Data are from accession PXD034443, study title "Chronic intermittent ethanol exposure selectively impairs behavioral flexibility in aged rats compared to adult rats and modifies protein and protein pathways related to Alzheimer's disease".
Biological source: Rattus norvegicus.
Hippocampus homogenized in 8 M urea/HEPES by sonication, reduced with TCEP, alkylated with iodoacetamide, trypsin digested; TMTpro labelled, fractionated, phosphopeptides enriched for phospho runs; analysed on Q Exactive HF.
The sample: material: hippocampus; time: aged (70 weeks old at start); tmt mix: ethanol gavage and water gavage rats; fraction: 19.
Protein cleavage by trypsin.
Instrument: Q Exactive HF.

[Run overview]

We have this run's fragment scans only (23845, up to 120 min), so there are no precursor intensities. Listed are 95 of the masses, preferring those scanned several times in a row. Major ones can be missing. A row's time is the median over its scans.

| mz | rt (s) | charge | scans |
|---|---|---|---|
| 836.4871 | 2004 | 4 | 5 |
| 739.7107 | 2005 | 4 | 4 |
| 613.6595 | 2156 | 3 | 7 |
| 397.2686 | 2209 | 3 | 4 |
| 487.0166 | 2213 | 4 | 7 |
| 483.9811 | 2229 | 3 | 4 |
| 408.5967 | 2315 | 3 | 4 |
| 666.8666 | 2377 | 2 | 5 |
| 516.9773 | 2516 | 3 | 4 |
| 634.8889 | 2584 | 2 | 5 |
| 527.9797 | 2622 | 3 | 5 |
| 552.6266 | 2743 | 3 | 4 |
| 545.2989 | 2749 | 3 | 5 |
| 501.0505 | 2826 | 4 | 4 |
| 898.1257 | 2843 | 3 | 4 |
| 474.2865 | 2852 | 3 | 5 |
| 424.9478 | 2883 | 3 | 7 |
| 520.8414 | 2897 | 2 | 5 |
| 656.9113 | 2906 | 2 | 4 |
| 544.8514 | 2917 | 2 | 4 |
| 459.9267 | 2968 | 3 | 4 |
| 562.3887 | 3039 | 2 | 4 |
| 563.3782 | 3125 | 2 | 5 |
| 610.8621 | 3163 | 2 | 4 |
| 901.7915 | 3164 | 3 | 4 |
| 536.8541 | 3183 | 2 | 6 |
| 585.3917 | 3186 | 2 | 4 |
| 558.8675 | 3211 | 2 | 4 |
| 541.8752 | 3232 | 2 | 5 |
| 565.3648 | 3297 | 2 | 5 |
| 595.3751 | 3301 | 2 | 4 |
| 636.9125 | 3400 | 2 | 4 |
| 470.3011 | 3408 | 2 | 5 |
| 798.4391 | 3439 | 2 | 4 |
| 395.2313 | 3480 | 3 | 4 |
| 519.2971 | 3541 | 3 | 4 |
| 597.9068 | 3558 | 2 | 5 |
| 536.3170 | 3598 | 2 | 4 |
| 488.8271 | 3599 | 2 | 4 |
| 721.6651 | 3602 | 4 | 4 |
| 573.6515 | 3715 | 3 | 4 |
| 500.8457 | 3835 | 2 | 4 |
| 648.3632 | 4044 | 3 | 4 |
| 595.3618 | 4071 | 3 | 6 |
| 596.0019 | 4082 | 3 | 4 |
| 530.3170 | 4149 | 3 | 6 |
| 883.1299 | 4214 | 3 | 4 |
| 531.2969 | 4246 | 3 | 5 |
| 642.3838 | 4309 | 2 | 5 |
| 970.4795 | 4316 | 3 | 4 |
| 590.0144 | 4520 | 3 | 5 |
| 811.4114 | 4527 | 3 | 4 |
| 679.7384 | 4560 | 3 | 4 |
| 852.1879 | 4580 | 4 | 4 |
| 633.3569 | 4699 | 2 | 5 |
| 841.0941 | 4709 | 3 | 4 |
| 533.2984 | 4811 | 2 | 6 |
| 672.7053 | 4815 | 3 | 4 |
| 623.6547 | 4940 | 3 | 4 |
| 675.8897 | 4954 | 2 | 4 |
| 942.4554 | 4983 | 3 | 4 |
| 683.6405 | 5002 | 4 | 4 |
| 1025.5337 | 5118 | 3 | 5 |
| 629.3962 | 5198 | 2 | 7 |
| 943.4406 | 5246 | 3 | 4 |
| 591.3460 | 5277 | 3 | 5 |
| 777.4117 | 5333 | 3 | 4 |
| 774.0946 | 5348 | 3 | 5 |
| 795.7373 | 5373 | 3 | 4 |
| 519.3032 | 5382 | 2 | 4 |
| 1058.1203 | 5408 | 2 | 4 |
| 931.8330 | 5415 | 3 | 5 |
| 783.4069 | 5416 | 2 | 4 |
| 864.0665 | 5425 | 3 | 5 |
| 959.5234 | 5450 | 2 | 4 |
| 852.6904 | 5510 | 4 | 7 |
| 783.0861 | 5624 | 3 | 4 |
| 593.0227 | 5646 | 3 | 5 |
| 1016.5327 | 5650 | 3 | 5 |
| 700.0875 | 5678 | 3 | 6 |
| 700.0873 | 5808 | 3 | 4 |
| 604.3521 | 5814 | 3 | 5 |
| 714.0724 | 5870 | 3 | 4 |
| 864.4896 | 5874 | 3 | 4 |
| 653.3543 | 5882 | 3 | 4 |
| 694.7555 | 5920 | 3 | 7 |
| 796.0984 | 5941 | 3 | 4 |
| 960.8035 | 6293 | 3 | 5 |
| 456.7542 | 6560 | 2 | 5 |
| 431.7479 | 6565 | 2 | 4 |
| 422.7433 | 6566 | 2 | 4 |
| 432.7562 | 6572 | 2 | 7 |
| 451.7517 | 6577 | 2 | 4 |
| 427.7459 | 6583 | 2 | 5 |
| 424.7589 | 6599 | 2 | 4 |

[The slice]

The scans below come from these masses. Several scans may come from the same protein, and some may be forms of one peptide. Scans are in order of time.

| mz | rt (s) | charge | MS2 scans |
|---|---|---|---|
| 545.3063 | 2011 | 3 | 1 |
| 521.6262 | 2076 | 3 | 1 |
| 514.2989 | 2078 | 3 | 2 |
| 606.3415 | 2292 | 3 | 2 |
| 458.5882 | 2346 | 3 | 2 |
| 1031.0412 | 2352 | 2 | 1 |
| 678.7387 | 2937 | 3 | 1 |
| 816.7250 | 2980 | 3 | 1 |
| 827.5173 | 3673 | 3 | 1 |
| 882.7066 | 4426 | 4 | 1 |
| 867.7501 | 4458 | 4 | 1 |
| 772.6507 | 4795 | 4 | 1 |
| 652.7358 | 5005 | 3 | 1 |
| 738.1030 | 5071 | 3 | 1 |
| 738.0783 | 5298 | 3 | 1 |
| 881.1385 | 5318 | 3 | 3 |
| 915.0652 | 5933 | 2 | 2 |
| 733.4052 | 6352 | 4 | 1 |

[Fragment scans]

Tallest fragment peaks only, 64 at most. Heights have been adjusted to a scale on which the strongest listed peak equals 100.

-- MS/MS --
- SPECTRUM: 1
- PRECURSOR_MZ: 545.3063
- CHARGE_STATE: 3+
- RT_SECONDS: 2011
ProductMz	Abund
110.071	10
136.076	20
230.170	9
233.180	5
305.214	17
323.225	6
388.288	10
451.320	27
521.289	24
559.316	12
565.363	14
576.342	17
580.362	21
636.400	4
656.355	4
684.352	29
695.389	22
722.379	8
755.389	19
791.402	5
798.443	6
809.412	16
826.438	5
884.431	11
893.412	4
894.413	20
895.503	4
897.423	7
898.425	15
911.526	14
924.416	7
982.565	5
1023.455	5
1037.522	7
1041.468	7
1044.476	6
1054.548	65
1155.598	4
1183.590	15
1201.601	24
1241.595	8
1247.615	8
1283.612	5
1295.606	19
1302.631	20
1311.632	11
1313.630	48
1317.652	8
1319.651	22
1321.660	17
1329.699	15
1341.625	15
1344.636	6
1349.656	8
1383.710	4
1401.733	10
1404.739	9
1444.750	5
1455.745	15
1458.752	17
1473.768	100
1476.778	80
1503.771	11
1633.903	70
Fragment annotation: 136.08 -> Imm-Y, 305.21 -> whole tag, 451.32 -> y1, 559.32 -> b2-NH3, 576.34 -> b2, 580.36 -> y2, 695.39 -> y3, 722.38 -> b3-NH3, 798.44 -> a4, 809.41 -> b4-NH3, 826.44 -> b4, 895.50 -> y5, 1037.52 -> b6-NH3, 1054.55 -> b6, 1155.60 -> a7, 1183.59 -> b7, 1633.90 -> precursor
Suggested sequence: [TMTpro]-RDYSIDEK[TMTpro]
Assignment confidence: 0.99
Alternatives: none in contention

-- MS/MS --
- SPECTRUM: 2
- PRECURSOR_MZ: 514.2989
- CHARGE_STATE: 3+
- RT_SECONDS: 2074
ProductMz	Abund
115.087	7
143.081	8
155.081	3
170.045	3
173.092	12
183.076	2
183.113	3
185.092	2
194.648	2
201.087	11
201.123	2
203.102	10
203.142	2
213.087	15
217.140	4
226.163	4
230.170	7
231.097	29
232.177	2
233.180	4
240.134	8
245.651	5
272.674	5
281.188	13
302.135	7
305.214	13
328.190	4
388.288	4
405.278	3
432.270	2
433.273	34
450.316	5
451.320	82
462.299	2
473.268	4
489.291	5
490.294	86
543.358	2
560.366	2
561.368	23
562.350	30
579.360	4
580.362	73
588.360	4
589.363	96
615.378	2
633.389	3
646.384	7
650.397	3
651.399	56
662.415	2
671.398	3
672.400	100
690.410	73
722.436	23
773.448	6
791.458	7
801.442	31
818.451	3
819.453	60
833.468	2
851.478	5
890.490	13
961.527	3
Fragment annotation: 115.09 -> int AA-CO, 143.08 -> int AA, 173.09 -> int EA-CO, 183.08 -> int EA-H2O, 183.11 -> int VT-H2O, 201.09 -> int EA, 201.12 -> int VT, 203.10 -> int TE-CO, 213.09 -> int TE-H2O, 226.16 -> y1 2+, 231.10 -> int TE, 302.14 -> int TEA, 305.21 -> whole tag, 405.28 -> a1, 433.27 -> b1, 451.32 -> y1, 462.30 -> a2, 473.27 -> b2-NH3, 490.29 -> b2, 561.37 -> a3, 562.35 -> y2-H2O, 580.36 -> y2, 589.36 -> b3, 633.39 -> y3-H2O, 651.40 -> y3, 662.42 -> a4, 672.40 -> b4-H2O, 690.41 -> b4, 722.44 -> y4, 791.46 -> a5, 801.44 -> b5-H2O, 819.45 -> b5, 833.47 -> y5-H2O, 851.48 -> y5, 890.49 -> b6, 961.53 -> b7
Suggested sequence: [TMTpro]-QGVTEAAEK[TMTpro]
Assignment confidence: 0.99
Alternatives: none in contention

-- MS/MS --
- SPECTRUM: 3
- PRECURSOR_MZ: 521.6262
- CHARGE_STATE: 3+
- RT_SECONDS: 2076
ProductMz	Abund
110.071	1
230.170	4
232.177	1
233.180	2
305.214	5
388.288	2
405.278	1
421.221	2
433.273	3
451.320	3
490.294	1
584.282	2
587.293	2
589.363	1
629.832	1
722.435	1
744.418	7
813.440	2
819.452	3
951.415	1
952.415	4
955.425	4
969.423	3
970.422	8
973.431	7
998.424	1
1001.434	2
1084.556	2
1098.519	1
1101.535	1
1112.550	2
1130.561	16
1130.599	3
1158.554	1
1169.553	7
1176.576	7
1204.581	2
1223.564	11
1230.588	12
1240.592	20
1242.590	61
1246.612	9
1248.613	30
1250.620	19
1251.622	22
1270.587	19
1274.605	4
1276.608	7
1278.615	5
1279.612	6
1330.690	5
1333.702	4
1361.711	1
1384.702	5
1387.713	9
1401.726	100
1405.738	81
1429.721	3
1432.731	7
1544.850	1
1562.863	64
Fragment annotation: 305.21 -> whole tag, 405.28 -> a1, 433.27 -> b1, 451.32 -> y1, 490.29 -> b2, 589.36 -> b3, 722.44 -> y4, 1084.56 -> a8, 1112.55 -> b8, 1130.60 -> y8, 1562.86 -> precursor
Suggested sequence: [TMTpro]-QGVTEAAEK[TMTpro] with a sodium ion in place of a proton (+21.982 Da); the site is not settled
Assignment confidence: 0.35
Alternatives: none in contention

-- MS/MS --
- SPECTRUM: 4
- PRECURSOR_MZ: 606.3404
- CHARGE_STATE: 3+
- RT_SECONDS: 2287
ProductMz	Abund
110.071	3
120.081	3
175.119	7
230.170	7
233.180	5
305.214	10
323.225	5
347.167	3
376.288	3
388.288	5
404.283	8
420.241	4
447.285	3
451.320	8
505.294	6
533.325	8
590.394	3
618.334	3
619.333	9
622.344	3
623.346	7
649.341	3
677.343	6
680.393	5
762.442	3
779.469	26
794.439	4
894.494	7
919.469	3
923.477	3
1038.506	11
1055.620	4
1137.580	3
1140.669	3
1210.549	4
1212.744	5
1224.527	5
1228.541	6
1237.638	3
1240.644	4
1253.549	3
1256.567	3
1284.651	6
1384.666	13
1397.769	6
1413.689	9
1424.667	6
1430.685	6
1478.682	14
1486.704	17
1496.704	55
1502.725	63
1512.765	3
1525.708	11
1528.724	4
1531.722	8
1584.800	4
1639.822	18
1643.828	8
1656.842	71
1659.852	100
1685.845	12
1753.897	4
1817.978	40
Fragment annotation: 175.12 -> y1, 305.21 -> whole tag, 420.24 -> b1, 505.29 -> y5-H2O 2+, 590.39 -> y2-NH3, 649.34 -> a3, 677.34 -> b3, 919.47 -> b5, 1140.67 -> y6, 1397.77 -> y8
Suggested sequence: [TMTpro]-DQELEQYK[TMTpro]R
Assignment confidence: 0.90
Alternatives: none in contention
Probably mixed in: [TMTpro]-VEFNEDGDRK[TMTpro] (3+), giving 451.32 -> y1, 533.33 -> b2, 680.39 -> b3, 779.47 -> y4, 794.44 -> b4, 894.49 -> y5, 923.48 -> b5, 1038.51 -> b6, 1137.58 -> y7, 1210.55 -> b8, 1284.65 -> y8, 1413.69 -> y9

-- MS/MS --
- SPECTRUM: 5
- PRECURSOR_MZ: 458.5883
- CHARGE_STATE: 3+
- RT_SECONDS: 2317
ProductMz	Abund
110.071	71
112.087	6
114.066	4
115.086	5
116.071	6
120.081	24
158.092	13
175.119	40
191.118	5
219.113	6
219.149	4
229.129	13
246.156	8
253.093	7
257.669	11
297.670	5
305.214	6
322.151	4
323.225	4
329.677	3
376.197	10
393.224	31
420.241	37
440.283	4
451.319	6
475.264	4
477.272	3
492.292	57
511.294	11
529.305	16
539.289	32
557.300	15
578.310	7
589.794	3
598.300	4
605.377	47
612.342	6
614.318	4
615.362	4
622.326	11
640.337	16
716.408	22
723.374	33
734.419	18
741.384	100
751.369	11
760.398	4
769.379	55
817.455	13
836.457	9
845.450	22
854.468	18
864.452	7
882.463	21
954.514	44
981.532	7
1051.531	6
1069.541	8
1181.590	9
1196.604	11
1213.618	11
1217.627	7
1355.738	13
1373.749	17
Fragment annotation: 110.07 -> Imm-H, 112.09 -> Imm-R-NH3, 120.08 -> Imm-F, 158.09 -> y1-NH3, 175.12 -> y1, 191.12 -> int FA-CO, 219.11 -> int FA, 229.13 -> y2-NH3, 246.16 -> y2, 305.21 -> whole tag, 376.20 -> y3-NH3, 393.22 -> y3, 420.24 -> b1, 475.26 -> y4-NH3, 492.29 -> y4, 529.31 -> a2, 539.29 -> b2-H2O, 557.30 -> b2, 605.38 -> y5, 612.34 -> a3, 622.33 -> b3-H2O, 640.34 -> b3, 716.41 -> y6-H2O, 734.42 -> y6, 741.38 -> a4, 751.37 -> b4-H2O, 769.38 -> b4, 817.46 -> y7, 854.47 -> a5, 864.45 -> b5-H2O, 882.46 -> b5, 954.51 -> y8, 981.53 -> b6, 1373.75 -> precursor
Suggested sequence: [TMTpro]-DHT[Dehydrated]EIVFAR
Assignment confidence: 0.90
Alternatives: none in contention

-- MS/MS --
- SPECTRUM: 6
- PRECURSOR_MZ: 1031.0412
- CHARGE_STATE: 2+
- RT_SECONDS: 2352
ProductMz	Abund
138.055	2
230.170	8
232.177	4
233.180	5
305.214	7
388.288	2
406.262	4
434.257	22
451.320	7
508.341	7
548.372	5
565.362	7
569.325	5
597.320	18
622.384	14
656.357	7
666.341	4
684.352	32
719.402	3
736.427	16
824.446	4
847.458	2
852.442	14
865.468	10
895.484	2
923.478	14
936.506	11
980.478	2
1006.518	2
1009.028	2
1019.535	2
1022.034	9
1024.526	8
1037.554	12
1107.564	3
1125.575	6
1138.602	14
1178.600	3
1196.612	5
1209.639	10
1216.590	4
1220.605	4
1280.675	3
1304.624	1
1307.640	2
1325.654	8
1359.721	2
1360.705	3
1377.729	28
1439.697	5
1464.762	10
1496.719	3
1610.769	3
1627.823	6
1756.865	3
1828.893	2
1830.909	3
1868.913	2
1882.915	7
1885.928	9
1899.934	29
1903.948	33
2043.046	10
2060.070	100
Fragment annotation: 305.21 -> whole tag, 406.26 -> a1, 434.26 -> b1, 451.32 -> y1, 508.34 -> y2, 565.36 -> y3, 569.33 -> a2, 597.32 -> b2, 622.38 -> y4, 656.36 -> a3, 666.34 -> b3-H2O, 684.35 -> b3, 719.40 -> y5-NH3, 736.43 -> y5, 824.45 -> a5, 847.46 -> y6-H2O, 852.44 -> b5, 865.47 -> y6, 895.48 -> a6, 923.48 -> b6, 936.51 -> y7, 1006.52 -> b7-H2O, 1019.54 -> y8-H2O, 1022.03 -> precursor-H2O 2+, 1024.53 -> b7, 1037.55 -> y8, 1107.56 -> b8-H2O, 1125.58 -> b8, 1138.60 -> y9, 1178.60 -> b9-H2O, 1196.61 -> b9, 1209.64 -> y10, 1280.68 -> y11, 1307.64 -> b10-H2O, 1325.65 -> b10, 1359.72 -> y12-H2O, 1360.71 -> y12-NH3, 1377.73 -> y12, 1439.70 -> b11, 1464.76 -> y13, 1496.72 -> b12, 1610.77 -> b14, 1627.82 -> y14
Suggested sequence: [TMTpro]-EYSPAATTAENGGGK[TMTpro]
Assignment confidence: 0.99
Alternatives: none in contention

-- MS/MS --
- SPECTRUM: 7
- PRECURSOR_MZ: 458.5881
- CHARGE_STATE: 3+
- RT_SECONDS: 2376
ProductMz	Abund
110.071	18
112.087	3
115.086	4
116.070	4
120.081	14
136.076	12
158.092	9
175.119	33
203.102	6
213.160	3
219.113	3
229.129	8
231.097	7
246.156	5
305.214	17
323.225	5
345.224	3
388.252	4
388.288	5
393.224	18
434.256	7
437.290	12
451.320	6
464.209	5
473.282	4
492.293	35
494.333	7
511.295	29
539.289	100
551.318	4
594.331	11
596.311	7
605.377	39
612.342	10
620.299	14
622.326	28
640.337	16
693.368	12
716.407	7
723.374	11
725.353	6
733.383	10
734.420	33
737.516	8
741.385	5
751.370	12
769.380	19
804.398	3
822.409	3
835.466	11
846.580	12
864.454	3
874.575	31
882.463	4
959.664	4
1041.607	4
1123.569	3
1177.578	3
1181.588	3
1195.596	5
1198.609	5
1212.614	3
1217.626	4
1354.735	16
Same precursor as scan 5. A modification may sit on another residue here, which would move the fragments between the two sites. Recurring here: that scan's b4, b5, y1, y2, y3, y4, y5 and y6.
Fragment annotation: 110.07 -> Imm-H, 112.09 -> Imm-R-NH3, 120.08 -> Imm-F, 158.09 -> y1-NH3, 175.12 -> y1, 203.10 -> int TE-CO, 213.16 -> int IV, 219.11 -> int FA, 229.13 -> y2-NH3, 231.10 -> int TE, 246.16 -> y2, 305.21 -> whole tag, 393.22 -> y3, 492.29 -> y4, 511.30 -> a2, 539.29 -> b2, 605.38 -> y5, 612.34 -> a3, 622.33 -> b3-H2O, 640.34 -> b3, 716.41 -> y6-H2O, 734.42 -> y6, 741.39 -> a4, 751.37 -> b4-H2O, 769.38 -> b4, 835.47 -> y7, 864.45 -> b5-H2O, 882.46 -> b5
Suggested sequence: [TMTpro]-D[Dehydrated]HTEIVFAR
Assignment confidence: 0.90
Alternatives: none in contention

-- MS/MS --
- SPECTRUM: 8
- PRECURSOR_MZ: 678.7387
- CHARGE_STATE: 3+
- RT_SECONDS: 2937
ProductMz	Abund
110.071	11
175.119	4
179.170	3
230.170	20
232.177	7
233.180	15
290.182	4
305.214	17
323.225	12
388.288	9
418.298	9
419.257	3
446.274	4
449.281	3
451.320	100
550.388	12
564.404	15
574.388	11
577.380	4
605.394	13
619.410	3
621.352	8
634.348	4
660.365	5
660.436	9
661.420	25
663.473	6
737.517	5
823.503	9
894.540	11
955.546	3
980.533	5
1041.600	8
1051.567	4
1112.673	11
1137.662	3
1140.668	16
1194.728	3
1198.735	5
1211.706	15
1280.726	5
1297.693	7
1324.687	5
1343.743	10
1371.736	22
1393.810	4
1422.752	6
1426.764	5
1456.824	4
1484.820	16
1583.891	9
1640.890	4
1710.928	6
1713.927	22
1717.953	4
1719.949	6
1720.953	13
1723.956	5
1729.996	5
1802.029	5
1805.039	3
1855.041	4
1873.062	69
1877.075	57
Fragment annotation: 305.21 -> whole tag, 449.28 -> b2 2+, 451.32 -> y1, 550.39 -> y2, 663.47 -> y3, 737.52 -> b1, 823.50 -> y4, 894.54 -> y5, 1041.60 -> b4, 1112.67 -> a5, 1137.66 -> y8, 1140.67 -> b5, 1211.71 -> b6, 1297.69 -> y9, 1343.74 -> a7, 1371.74 -> b7, 1456.82 -> a8, 1484.82 -> b8, 1583.89 -> b9
Suggested sequence: [TMTpro]-K[TMTpro]C[Carbamidomethyl]SGVAC[Carbamidomethyl]LVK[TMTpro]
Assignment confidence: 0.99
Alternatives: none in contention

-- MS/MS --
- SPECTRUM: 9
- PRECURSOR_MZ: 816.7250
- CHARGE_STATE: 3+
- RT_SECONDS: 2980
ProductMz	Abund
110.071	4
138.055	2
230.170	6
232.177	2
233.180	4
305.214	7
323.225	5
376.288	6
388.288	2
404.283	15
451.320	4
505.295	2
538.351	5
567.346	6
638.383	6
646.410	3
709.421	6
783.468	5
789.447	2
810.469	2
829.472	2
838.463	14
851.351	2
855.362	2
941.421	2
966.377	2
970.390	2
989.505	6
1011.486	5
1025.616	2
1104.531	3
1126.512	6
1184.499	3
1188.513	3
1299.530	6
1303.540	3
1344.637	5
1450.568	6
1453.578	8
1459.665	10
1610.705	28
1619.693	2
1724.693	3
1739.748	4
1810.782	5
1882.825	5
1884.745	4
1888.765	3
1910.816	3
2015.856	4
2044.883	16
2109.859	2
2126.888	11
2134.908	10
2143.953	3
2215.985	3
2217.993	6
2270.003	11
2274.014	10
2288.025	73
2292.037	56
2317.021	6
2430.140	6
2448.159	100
Fragment annotation: 305.21 -> whole tag, 376.29 -> a1, 404.28 -> b1, 451.32 -> y1, 538.35 -> y2, 567.35 -> b2, 638.38 -> b3, 709.42 -> b4, 810.47 -> a5, 829.47 -> y4, 838.46 -> b5, 941.42 -> y14 2+, 989.51 -> y5, 1104.53 -> y6, 1344.64 -> b10, 1459.67 -> b11, 1610.71 -> y11, 1619.69 -> b12, 1739.75 -> y12, 1810.78 -> y13, 1882.83 -> a14, 1910.82 -> b14, 2044.88 -> y15, 2448.16 -> precursor
Suggested sequence: [TMTpro]-VYAAEPSNADDC[Carbamidomethyl]YQSK[TMTpro], carrying a sodium ion in place of a proton (+21.982 Da) at an undetermined site
Assignment confidence: 0.90
Alternatives: none in contention

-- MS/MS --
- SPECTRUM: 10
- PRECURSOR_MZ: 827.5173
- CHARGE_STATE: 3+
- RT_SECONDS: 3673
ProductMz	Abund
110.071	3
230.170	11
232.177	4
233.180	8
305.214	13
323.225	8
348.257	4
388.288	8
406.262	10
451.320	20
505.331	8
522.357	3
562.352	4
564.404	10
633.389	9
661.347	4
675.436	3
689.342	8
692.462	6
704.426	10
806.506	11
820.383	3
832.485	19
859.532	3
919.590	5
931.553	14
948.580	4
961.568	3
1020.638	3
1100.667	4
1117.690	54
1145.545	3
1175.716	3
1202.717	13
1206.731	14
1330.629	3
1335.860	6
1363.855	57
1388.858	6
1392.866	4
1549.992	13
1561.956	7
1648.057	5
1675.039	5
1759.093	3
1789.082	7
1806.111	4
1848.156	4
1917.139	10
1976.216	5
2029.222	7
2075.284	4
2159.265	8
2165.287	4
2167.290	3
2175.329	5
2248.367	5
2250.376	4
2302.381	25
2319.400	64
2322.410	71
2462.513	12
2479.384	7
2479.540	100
Fragment annotation: 305.21 -> whole tag, 406.26 -> b1, 451.32 -> y1, 505.33 -> b2, 562.35 -> b3, 564.40 -> y2, 633.39 -> b4, 675.44 -> y3-NH3, 692.46 -> y3, 704.43 -> b5, 806.51 -> y4, 832.49 -> b6, 919.59 -> y5, 931.55 -> b7, 1020.64 -> y6, 1100.67 -> y7-NH3, 1117.69 -> y7, 1335.86 -> a8, 1363.86 -> b8, 1549.99 -> y8, 1561.96 -> b10, 1675.04 -> b11, 1759.09 -> y10-H2O, 1789.08 -> b12, 1848.16 -> y11, 1917.14 -> b13, 1976.22 -> y13, 2075.28 -> y14
Suggested sequence: [TMTpro]-TVGAAQVK[TMTpro]PTLNQLK[TMTpro]
Assignment confidence: 0.99
Alternatives: none in contention

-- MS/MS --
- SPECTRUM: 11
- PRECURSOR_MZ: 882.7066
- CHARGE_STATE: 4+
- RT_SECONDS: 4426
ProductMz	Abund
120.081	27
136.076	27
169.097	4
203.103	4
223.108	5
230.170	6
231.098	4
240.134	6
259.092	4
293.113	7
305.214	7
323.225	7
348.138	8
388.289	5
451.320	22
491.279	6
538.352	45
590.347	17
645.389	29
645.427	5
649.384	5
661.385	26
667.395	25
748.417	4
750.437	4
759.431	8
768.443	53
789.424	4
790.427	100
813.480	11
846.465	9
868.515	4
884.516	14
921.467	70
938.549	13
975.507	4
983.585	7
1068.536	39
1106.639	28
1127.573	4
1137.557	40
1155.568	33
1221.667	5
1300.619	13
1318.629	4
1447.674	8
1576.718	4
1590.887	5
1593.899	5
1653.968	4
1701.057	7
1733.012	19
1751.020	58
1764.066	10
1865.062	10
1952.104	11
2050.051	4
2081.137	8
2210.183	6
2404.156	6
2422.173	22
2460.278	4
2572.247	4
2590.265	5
Fragment annotation: 120.08 -> Imm-F, 136.08 -> Imm-Y, 169.10 -> int PA, 203.10 -> int TE-CO, 231.10 -> int TE, 240.13 -> int PAA, 259.09 -> int EE, 293.11 -> int YE, 305.21 -> whole tag, 451.32 -> y1, 491.28 -> b2, 538.35 -> y2, 590.35 -> b3, 645.39 -> int PK[TMTpro]D, 649.38 -> y3-H2O, 661.39 -> b4, 667.40 -> y3, 750.44 -> y4-H2O, 759.43 -> int NPK[TMTpro]D, 768.44 -> y4, 790.43 -> b5, 813.48 -> int PK[TMTpro]DPA, 884.52 -> int PK[TMTpro]DPAA, 921.47 -> b6, 938.55 -> y6, 1068.54 -> b7, 1106.64 -> y8, 1127.57 -> a8, 1137.56 -> b8-H2O, 1155.57 -> b8, 1221.67 -> y9, 1300.62 -> b9-H2O, 1318.63 -> b9, 1447.67 -> b10, 1576.72 -> b11, 1653.97 -> y10, 1733.01 -> y11-H2O, 1751.02 -> y11, 1865.06 -> y12, 1952.10 -> y13, 2081.14 -> y14, 2210.18 -> y15, 2404.16 -> b16-H2O, 2422.17 -> b16, 2460.28 -> y17, 2572.25 -> b18-H2O, 2590.27 -> b18
Suggested sequence: [TMTpro]-GEVAEMFSYEESNPK[TMTpro]DPAAVTESK[TMTpro]
Assignment confidence: 0.99
Alternatives: none in contention

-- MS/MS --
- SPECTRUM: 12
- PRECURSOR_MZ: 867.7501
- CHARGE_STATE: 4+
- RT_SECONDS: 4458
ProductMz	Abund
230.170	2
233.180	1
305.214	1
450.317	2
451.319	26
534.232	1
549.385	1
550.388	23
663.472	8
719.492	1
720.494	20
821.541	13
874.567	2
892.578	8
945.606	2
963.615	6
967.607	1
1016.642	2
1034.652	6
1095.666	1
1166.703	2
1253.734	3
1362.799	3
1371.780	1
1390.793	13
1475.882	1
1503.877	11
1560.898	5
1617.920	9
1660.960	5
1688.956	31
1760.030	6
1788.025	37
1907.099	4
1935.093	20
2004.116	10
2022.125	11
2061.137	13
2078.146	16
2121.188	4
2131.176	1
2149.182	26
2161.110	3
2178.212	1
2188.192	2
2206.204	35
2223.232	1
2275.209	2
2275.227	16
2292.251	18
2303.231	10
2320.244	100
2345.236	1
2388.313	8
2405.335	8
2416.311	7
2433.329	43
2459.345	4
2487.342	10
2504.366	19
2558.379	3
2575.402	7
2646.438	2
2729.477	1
Fragment annotation: 305.21 -> whole tag, 451.32 -> y1, 550.39 -> y2, 663.47 -> y3, 720.49 -> y4, 821.54 -> y5, 874.57 -> y6-H2O, 892.58 -> y6, 945.61 -> y7-H2O, 963.62 -> y7, 967.61 -> b3, 1016.64 -> y8-H2O, 1034.65 -> y8, 1095.67 -> b4, 1166.70 -> b5, 1253.73 -> b6, 1362.80 -> a7, 1390.79 -> b7, 1475.88 -> a8, 1503.88 -> b8, 1560.90 -> b9, 1617.92 -> b10, 1660.96 -> a11, 1688.96 -> b11, 1760.03 -> a12, 1788.03 -> b12, 1907.10 -> a13, 1935.09 -> b13, 2004.12 -> b14-H2O, 2022.13 -> b14, 2061.14 -> b15-H2O, 2303.23 -> b18-H2O, 2416.31 -> b19-H2O, 2487.34 -> b20-H2O, 2558.38 -> b21-H2O
Suggested sequence: [TMTpro]-TK[TMTpro]EQASHLGGAVFSGAGNIAAATGLVK[TMTpro]
Assignment confidence: 0.99
Alternatives: none in contention

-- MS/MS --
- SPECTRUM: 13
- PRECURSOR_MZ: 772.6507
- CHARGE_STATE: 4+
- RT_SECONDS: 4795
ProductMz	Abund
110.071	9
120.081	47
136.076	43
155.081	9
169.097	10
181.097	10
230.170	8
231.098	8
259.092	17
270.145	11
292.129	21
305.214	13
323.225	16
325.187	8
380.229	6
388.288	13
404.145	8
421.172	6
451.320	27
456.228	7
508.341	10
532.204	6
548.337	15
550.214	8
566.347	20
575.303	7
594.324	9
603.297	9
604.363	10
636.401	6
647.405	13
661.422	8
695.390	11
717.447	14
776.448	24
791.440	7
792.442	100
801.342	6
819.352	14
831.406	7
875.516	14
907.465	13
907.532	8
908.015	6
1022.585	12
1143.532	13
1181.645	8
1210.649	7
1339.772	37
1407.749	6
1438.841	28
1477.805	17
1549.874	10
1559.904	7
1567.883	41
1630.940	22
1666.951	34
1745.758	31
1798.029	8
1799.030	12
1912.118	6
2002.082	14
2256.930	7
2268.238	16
Fragment annotation: 120.08 -> Imm-F, 136.08 -> Imm-Y, 155.08 -> int PG, 169.10 -> int PA, 231.10 -> a2, 259.09 -> b2, 270.15 -> int PAT, 292.13 -> int YQ, 305.21 -> whole tag, 325.19 -> int PGLG, 404.15 -> b3-H2O, 421.17 -> int EYQ, 451.32 -> y1, 456.23 -> int PGLGM, 532.20 -> b4-H2O, 548.34 -> y2-H2O, 550.21 -> b4, 566.35 -> y2, 603.30 -> int PGLGMF, 647.41 -> int VK[TMTpro]D, 661.42 -> int EVK[TMTpro], 695.39 -> y3, 776.45 -> int EVK[TMTpro]D, 792.44 -> y4, 801.34 -> b7-H2O, 819.35 -> b7, 907.47 -> y5, 1143.53 -> b11, 1339.77 -> y6, 1438.84 -> y7, 1549.87 -> y8-H2O, 1567.88 -> y8, 1666.95 -> y9, 2002.08 -> y12
Suggested sequence: EEYQPATPGLGMFVEVK[TMTpro]DPEDK[TMTpro]
Assignment confidence: 0.99
Alternatives: none in contention

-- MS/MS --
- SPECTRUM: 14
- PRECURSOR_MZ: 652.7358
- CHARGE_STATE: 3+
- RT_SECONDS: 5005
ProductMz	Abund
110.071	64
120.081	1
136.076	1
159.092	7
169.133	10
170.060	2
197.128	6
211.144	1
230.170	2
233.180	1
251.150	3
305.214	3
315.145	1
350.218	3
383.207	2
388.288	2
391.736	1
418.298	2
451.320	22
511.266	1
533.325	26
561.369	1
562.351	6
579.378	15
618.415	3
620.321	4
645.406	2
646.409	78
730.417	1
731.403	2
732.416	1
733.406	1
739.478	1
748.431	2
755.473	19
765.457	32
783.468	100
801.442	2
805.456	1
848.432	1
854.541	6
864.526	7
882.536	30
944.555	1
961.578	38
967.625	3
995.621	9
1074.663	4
Fragment annotation: 110.07 -> Imm-H, 159.09 -> Imm-W, 169.13 -> int PV-CO, 197.13 -> int PV, 211.14 -> int IP, 251.15 -> int LH, 305.21 -> whole tag, 315.15 -> int WQ, 350.22 -> int LHV, 383.21 -> int PVW, 418.30 -> b1, 451.32 -> y1, 511.27 -> int PVWQ, 533.33 -> b2, 561.37 -> y2-H2O, 562.35 -> y2-NH3, 579.38 -> y2, 618.42 -> a3, 646.41 -> b3, 748.43 -> y3-NH3, 755.47 -> a4, 765.46 -> y3, 783.47 -> b4, 854.54 -> a5, 864.53 -> y4, 882.54 -> b5, 944.56 -> y5-NH3, 961.58 -> y5, 967.63 -> a6, 995.62 -> b6, 1074.66 -> y6
Suggested sequence: [TMTpro]-LDLHVIPVWQK[TMTpro]
Assignment confidence: 0.99
Alternatives: none in contention

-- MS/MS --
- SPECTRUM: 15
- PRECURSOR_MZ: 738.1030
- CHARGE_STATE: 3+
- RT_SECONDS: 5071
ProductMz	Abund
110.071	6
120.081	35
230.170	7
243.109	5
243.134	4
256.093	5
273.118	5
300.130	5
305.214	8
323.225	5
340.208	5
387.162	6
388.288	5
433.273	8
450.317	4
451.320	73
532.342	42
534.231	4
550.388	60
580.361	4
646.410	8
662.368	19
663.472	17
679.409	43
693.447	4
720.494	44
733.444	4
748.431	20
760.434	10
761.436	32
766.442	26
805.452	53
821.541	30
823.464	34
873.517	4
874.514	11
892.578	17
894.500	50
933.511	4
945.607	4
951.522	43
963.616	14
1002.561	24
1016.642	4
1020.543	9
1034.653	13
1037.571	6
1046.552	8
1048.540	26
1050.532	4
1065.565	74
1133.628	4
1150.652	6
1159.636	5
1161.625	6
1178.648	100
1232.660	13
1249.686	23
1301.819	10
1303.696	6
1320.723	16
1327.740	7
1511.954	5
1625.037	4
Compared with scan 12, the neutral mass is about 1255.68 Da lighter. Shared peaks include that scan's y1, y2, y3, y4, y5, y6, y7 and y8. Moved by the same mass: scan 12's b11 to 433.27 (b2 here), b12 to 532.34 (b3 here), b13 to 679.41 (b4 here), b14 to 766.44 (b5 here).
Fragment annotation: 120.08 -> Imm-F, 243.11 -> int AGN, 273.12 -> int SGAG, 300.13 -> int GAGN, 305.21 -> whole tag, 433.27 -> b2, 451.32 -> y1, 532.34 -> b3, 550.39 -> y2, 663.47 -> y3, 679.41 -> b4, 720.49 -> y4, 748.43 -> b5-H2O, 766.44 -> b5, 805.45 -> b6-H2O, 821.54 -> y5, 823.46 -> b6, 892.58 -> y6, 894.50 -> b7, 933.51 -> b8-H2O, 945.61 -> y7-H2O, 951.52 -> b8, 963.62 -> y7, 1016.64 -> y8-H2O, 1034.65 -> y8, 1037.57 -> a9, 1048.54 -> b9-NH3, 1065.57 -> b9, 1150.65 -> a10, 1161.63 -> b10-NH3, 1178.65 -> b10, 1232.66 -> b11-NH3, 1249.69 -> b11, 1303.70 -> b12-NH3, 1320.72 -> b12
Suggested sequence: [TMTpro]-GAVFSGAGNIAAATGLVK[TMTpro]
Assignment confidence: 0.99
Alternatives: none in contention

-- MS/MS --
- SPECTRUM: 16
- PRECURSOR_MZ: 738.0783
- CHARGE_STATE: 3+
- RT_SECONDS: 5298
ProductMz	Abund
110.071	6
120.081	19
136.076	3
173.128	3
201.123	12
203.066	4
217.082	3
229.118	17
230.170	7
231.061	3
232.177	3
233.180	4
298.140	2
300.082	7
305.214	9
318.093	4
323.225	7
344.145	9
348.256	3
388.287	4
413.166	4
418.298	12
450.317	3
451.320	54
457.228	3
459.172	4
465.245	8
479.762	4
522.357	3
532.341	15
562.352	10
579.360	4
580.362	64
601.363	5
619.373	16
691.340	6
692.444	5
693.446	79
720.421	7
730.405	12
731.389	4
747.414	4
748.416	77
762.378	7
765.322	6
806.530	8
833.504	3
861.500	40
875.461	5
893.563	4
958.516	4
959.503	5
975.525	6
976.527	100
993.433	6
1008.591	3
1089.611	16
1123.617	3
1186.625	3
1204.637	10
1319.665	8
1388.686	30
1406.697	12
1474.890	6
Fragment annotation: 173.13 -> int SI-CO, 201.12 -> int SI, 203.07 -> int DS, 217.08 -> int SE, 229.12 -> int LD, 231.06 -> int DD, 300.08 -> int DDS-H2O, 305.21 -> whole tag, 318.09 -> int DDS, 344.15 -> int DLD, 418.30 -> b1, 451.32 -> y1, 457.23 -> int LDLD, 459.17 -> int DLDD, 532.34 -> b2, 562.35 -> y2-H2O, 580.36 -> y2, 601.36 -> b3-H2O, 619.37 -> b3, 693.45 -> y3, 720.42 -> a4, 730.41 -> b4-H2O, 731.39 -> b4-NH3, 748.42 -> b4, 806.53 -> y4, 833.50 -> a5, 861.50 -> b5, 893.56 -> y5, 958.52 -> b6-H2O, 959.50 -> b6-NH3, 976.53 -> b6, 1008.59 -> y6, 1089.61 -> b7, 1123.62 -> y7, 1186.63 -> b8-H2O, 1204.64 -> b8, 1319.67 -> b9, 1388.69 -> b10-H2O, 1406.70 -> b10
Suggested sequence: [TMTpro]-LNSELDLDDSILEK[TMTpro]
Assignment confidence: 0.99
Alternatives: none in contention

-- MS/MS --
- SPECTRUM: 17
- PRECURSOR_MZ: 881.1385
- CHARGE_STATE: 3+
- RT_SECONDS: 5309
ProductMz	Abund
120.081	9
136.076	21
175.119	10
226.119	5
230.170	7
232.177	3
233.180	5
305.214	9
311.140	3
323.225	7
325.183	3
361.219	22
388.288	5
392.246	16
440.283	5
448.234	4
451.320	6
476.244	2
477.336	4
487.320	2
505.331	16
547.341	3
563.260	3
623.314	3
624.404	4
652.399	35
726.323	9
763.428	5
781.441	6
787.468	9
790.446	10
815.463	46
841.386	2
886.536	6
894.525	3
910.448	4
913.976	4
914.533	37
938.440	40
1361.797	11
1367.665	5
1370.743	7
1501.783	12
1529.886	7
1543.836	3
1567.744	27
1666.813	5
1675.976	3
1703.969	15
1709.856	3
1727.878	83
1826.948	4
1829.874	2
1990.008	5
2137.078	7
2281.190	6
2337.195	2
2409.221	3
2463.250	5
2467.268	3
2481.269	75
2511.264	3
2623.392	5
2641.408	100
Fragment annotation: 120.08 -> Imm-F, 136.08 -> Imm-Y, 175.12 -> y1, 305.21 -> whole tag, 311.14 -> int FY, 361.22 -> y3, 392.25 -> b1, 476.24 -> y4, 477.34 -> a2, 487.32 -> b2-H2O, 505.33 -> b2, 623.31 -> y5, 624.40 -> a3, 652.40 -> b3, 787.47 -> a4, 790.45 -> int PEMK[TMTpro], 815.46 -> b4, 841.39 -> y7, 886.54 -> a5, 913.98 -> y13 2+, 914.53 -> b5, 938.44 -> y8, 1370.74 -> y9, 1501.78 -> y10, 1675.98 -> a9, 1703.97 -> b9, 1709.86 -> y12-H2O, 1727.88 -> y12, 1826.95 -> y13, 1990.01 -> y14, 2137.08 -> y15, 2281.19 -> b14, 2641.41 -> precursor
Suggested sequence: [TMTpro]-SIFYVPEMK[TMTpro]PSMFDVSR
Assignment confidence: 0.99
Alternatives: none in contention

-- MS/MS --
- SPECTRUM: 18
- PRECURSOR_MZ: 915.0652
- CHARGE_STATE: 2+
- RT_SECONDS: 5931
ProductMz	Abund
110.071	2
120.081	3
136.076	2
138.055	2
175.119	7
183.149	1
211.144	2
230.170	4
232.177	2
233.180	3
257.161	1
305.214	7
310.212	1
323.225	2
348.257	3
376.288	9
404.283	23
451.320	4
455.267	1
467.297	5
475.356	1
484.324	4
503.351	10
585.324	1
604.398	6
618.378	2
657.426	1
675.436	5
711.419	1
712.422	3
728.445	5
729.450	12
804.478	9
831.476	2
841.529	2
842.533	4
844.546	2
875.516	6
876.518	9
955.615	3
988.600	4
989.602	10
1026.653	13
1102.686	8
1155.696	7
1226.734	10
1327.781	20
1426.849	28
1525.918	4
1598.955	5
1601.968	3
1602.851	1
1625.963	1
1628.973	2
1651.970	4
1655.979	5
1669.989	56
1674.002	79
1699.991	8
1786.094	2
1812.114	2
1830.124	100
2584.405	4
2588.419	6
Fragment annotation: 120.08 -> Imm-F, 175.12 -> y1, 257.16 -> y2-NH3, 305.21 -> whole tag, 310.21 -> int PLV, 376.29 -> a1, 404.28 -> b1, 455.27 -> int IPFP, 467.30 -> y4-NH3, 475.36 -> a2, 484.32 -> y4, 503.35 -> b2, 604.40 -> b3, 657.43 -> b4-H2O, 675.44 -> b4, 711.42 -> y6-NH3, 728.45 -> y6, 804.48 -> b5, 841.53 -> y7, 875.52 -> b6, 988.60 -> b7
Suggested sequence: [TMTpro]-VVTAEAIIPFPLVR
Assignment confidence: 0.99
Alternatives: none in contention

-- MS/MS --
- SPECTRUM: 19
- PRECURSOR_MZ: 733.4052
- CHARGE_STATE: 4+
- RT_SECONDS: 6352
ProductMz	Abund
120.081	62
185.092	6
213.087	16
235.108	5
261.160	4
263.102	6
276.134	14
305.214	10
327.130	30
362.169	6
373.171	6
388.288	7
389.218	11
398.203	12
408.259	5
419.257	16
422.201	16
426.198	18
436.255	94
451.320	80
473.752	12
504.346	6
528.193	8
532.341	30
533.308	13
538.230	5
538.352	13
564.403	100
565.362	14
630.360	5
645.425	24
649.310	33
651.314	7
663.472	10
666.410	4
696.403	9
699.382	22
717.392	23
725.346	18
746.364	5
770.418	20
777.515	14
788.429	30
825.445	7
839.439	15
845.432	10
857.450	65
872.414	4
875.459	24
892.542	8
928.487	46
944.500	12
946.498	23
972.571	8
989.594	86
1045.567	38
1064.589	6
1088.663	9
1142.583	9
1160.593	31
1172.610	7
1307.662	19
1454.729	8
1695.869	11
Fragment annotation: 120.08 -> Imm-F, 185.09 -> int PS, 213.09 -> int PD, 235.11 -> int DF-CO, 261.16 -> int LF, 263.10 -> int DF, 276.13 -> int FQ, 305.21 -> whole tag, 327.13 -> int PDN, 362.17 -> int VDF, 373.17 -> int SAVD, 389.22 -> int FQL, 408.26 -> a1, 426.20 -> int VPDN, 436.26 -> b1, 451.32 -> y1, 533.31 -> b2, 538.23 -> int DFFQ, 564.40 -> y2, 630.36 -> b3, 663.47 -> y3, 699.38 -> b4-H2O, 717.39 -> b4, 770.42 -> b5-H2O, 777.52 -> y4, 788.43 -> b5, 857.45 -> b6-H2O, 875.46 -> b6, 892.54 -> y5, 928.49 -> b7-H2O, 946.50 -> b7, 972.57 -> y6-NH3, 989.59 -> y6, 1045.57 -> b8, 1088.66 -> y7, 1142.58 -> b9-H2O, 1160.59 -> b9, 1307.66 -> b10, 1454.73 -> b11, 1695.87 -> b13
Suggested sequence: [TMTpro]-MPPSASAVDFFQLFVPDNVLK[TMTpro]
Assignment confidence: 0.99
Alternatives: none in contention

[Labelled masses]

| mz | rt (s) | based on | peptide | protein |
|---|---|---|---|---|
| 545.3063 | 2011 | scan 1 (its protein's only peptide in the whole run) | [TMTpro]-RDYSIDEK[TMTpro] | Cbarp (rests on one peptide) |
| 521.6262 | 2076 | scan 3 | [TMTpro]-QGVTEAAEK[TMTpro] with a sodium ion in place of a proton (+21.982 Da) (unlocalised) (only a guess) | Sncb (or a close relative), if the peptide is right |
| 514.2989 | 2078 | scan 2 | [TMTpro]-QGVTEAAEK[TMTpro] | Sncb (or a close relative) |
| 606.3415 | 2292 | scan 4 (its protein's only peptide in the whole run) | [TMTpro]-DQELEQYK[TMTpro]R | Dync2li1 (rests on one peptide) |
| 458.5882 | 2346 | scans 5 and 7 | [TMTpro]-DHT[Dehydrated]EIVFAR | Atp1a2 |
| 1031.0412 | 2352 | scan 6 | [TMTpro]-EYSPAATTAENGGGK[TMTpro] | Atp1a2 |
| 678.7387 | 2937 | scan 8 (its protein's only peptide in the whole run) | [TMTpro]-K[TMTpro]C[Carbamidomethyl]SGVAC[Carbamidomethyl]LVK[TMTpro] | Wasl (rests on one peptide) |
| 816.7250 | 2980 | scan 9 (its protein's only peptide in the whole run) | [TMTpro]-VYAAEPSNADDC[Carbamidomethyl]YQSK[TMTpro] with a sodium ion in place of a proton (+21.982 Da) (unlocalised) | Srr (rests on one peptide) |
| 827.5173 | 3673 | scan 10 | [TMTpro]-TVGAAQVK[TMTpro]PTLNQLK[TMTpro] | Wnk2 |
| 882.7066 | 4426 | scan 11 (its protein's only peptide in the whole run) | [TMTpro]-GEVAEMFSYEESNPK[TMTpro]DPAAVTESK[TMTpro] | Hm13 (rests on one peptide) |
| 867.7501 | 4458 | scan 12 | [TMTpro]-TK[TMTpro]EQASHLGGAVFSGAGNIAAATGLVK[TMTpro] | Sncb |
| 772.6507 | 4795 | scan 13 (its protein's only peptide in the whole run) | EEYQPATPGLGMFVEVK[TMTpro]DPEDK[TMTpro] | Tmed9 (rests on one peptide) |
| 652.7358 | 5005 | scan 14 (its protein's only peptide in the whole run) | [TMTpro]-LDLHVIPVWQK[TMTpro] | Pcsk1 (rests on one peptide) |
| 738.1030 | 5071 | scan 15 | [TMTpro]-GAVFSGAGNIAAATGLVK[TMTpro] | Sncb |
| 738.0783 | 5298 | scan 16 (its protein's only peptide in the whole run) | [TMTpro]-LNSELDLDDSILEK[TMTpro] | Rmnd1 (rests on one peptide) |
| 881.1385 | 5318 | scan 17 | [TMTpro]-SIFYVPEMK[TMTpro]PSMFDVSR | Trap1 |
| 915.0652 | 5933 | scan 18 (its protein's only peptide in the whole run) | [TMTpro]-VVTAEAIIPFPLVR | Msto1 (rests on one peptide) |
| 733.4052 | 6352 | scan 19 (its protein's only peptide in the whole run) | [TMTpro]-MPPSASAVDFFQLFVPDNVLK[TMTpro] | Pgbd5 (rests on one peptide) |

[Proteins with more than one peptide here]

- Scans 2, 12 and 15: 3 peptides of Beta-synuclein (Sncb, Q63754). These scans cover residues 24-32 and 59-85 of its 137 residues. 1 of the peptides could also come from a close relative. Scan 3 may belong here too.
- Scans 5, 6 and 7: 2 peptides of Sodium/potassium-transporting ATPase subunit alpha-2 (Atp1a2, P06686). These scans cover residues 8-22 and 681-689 of its 1020 residues.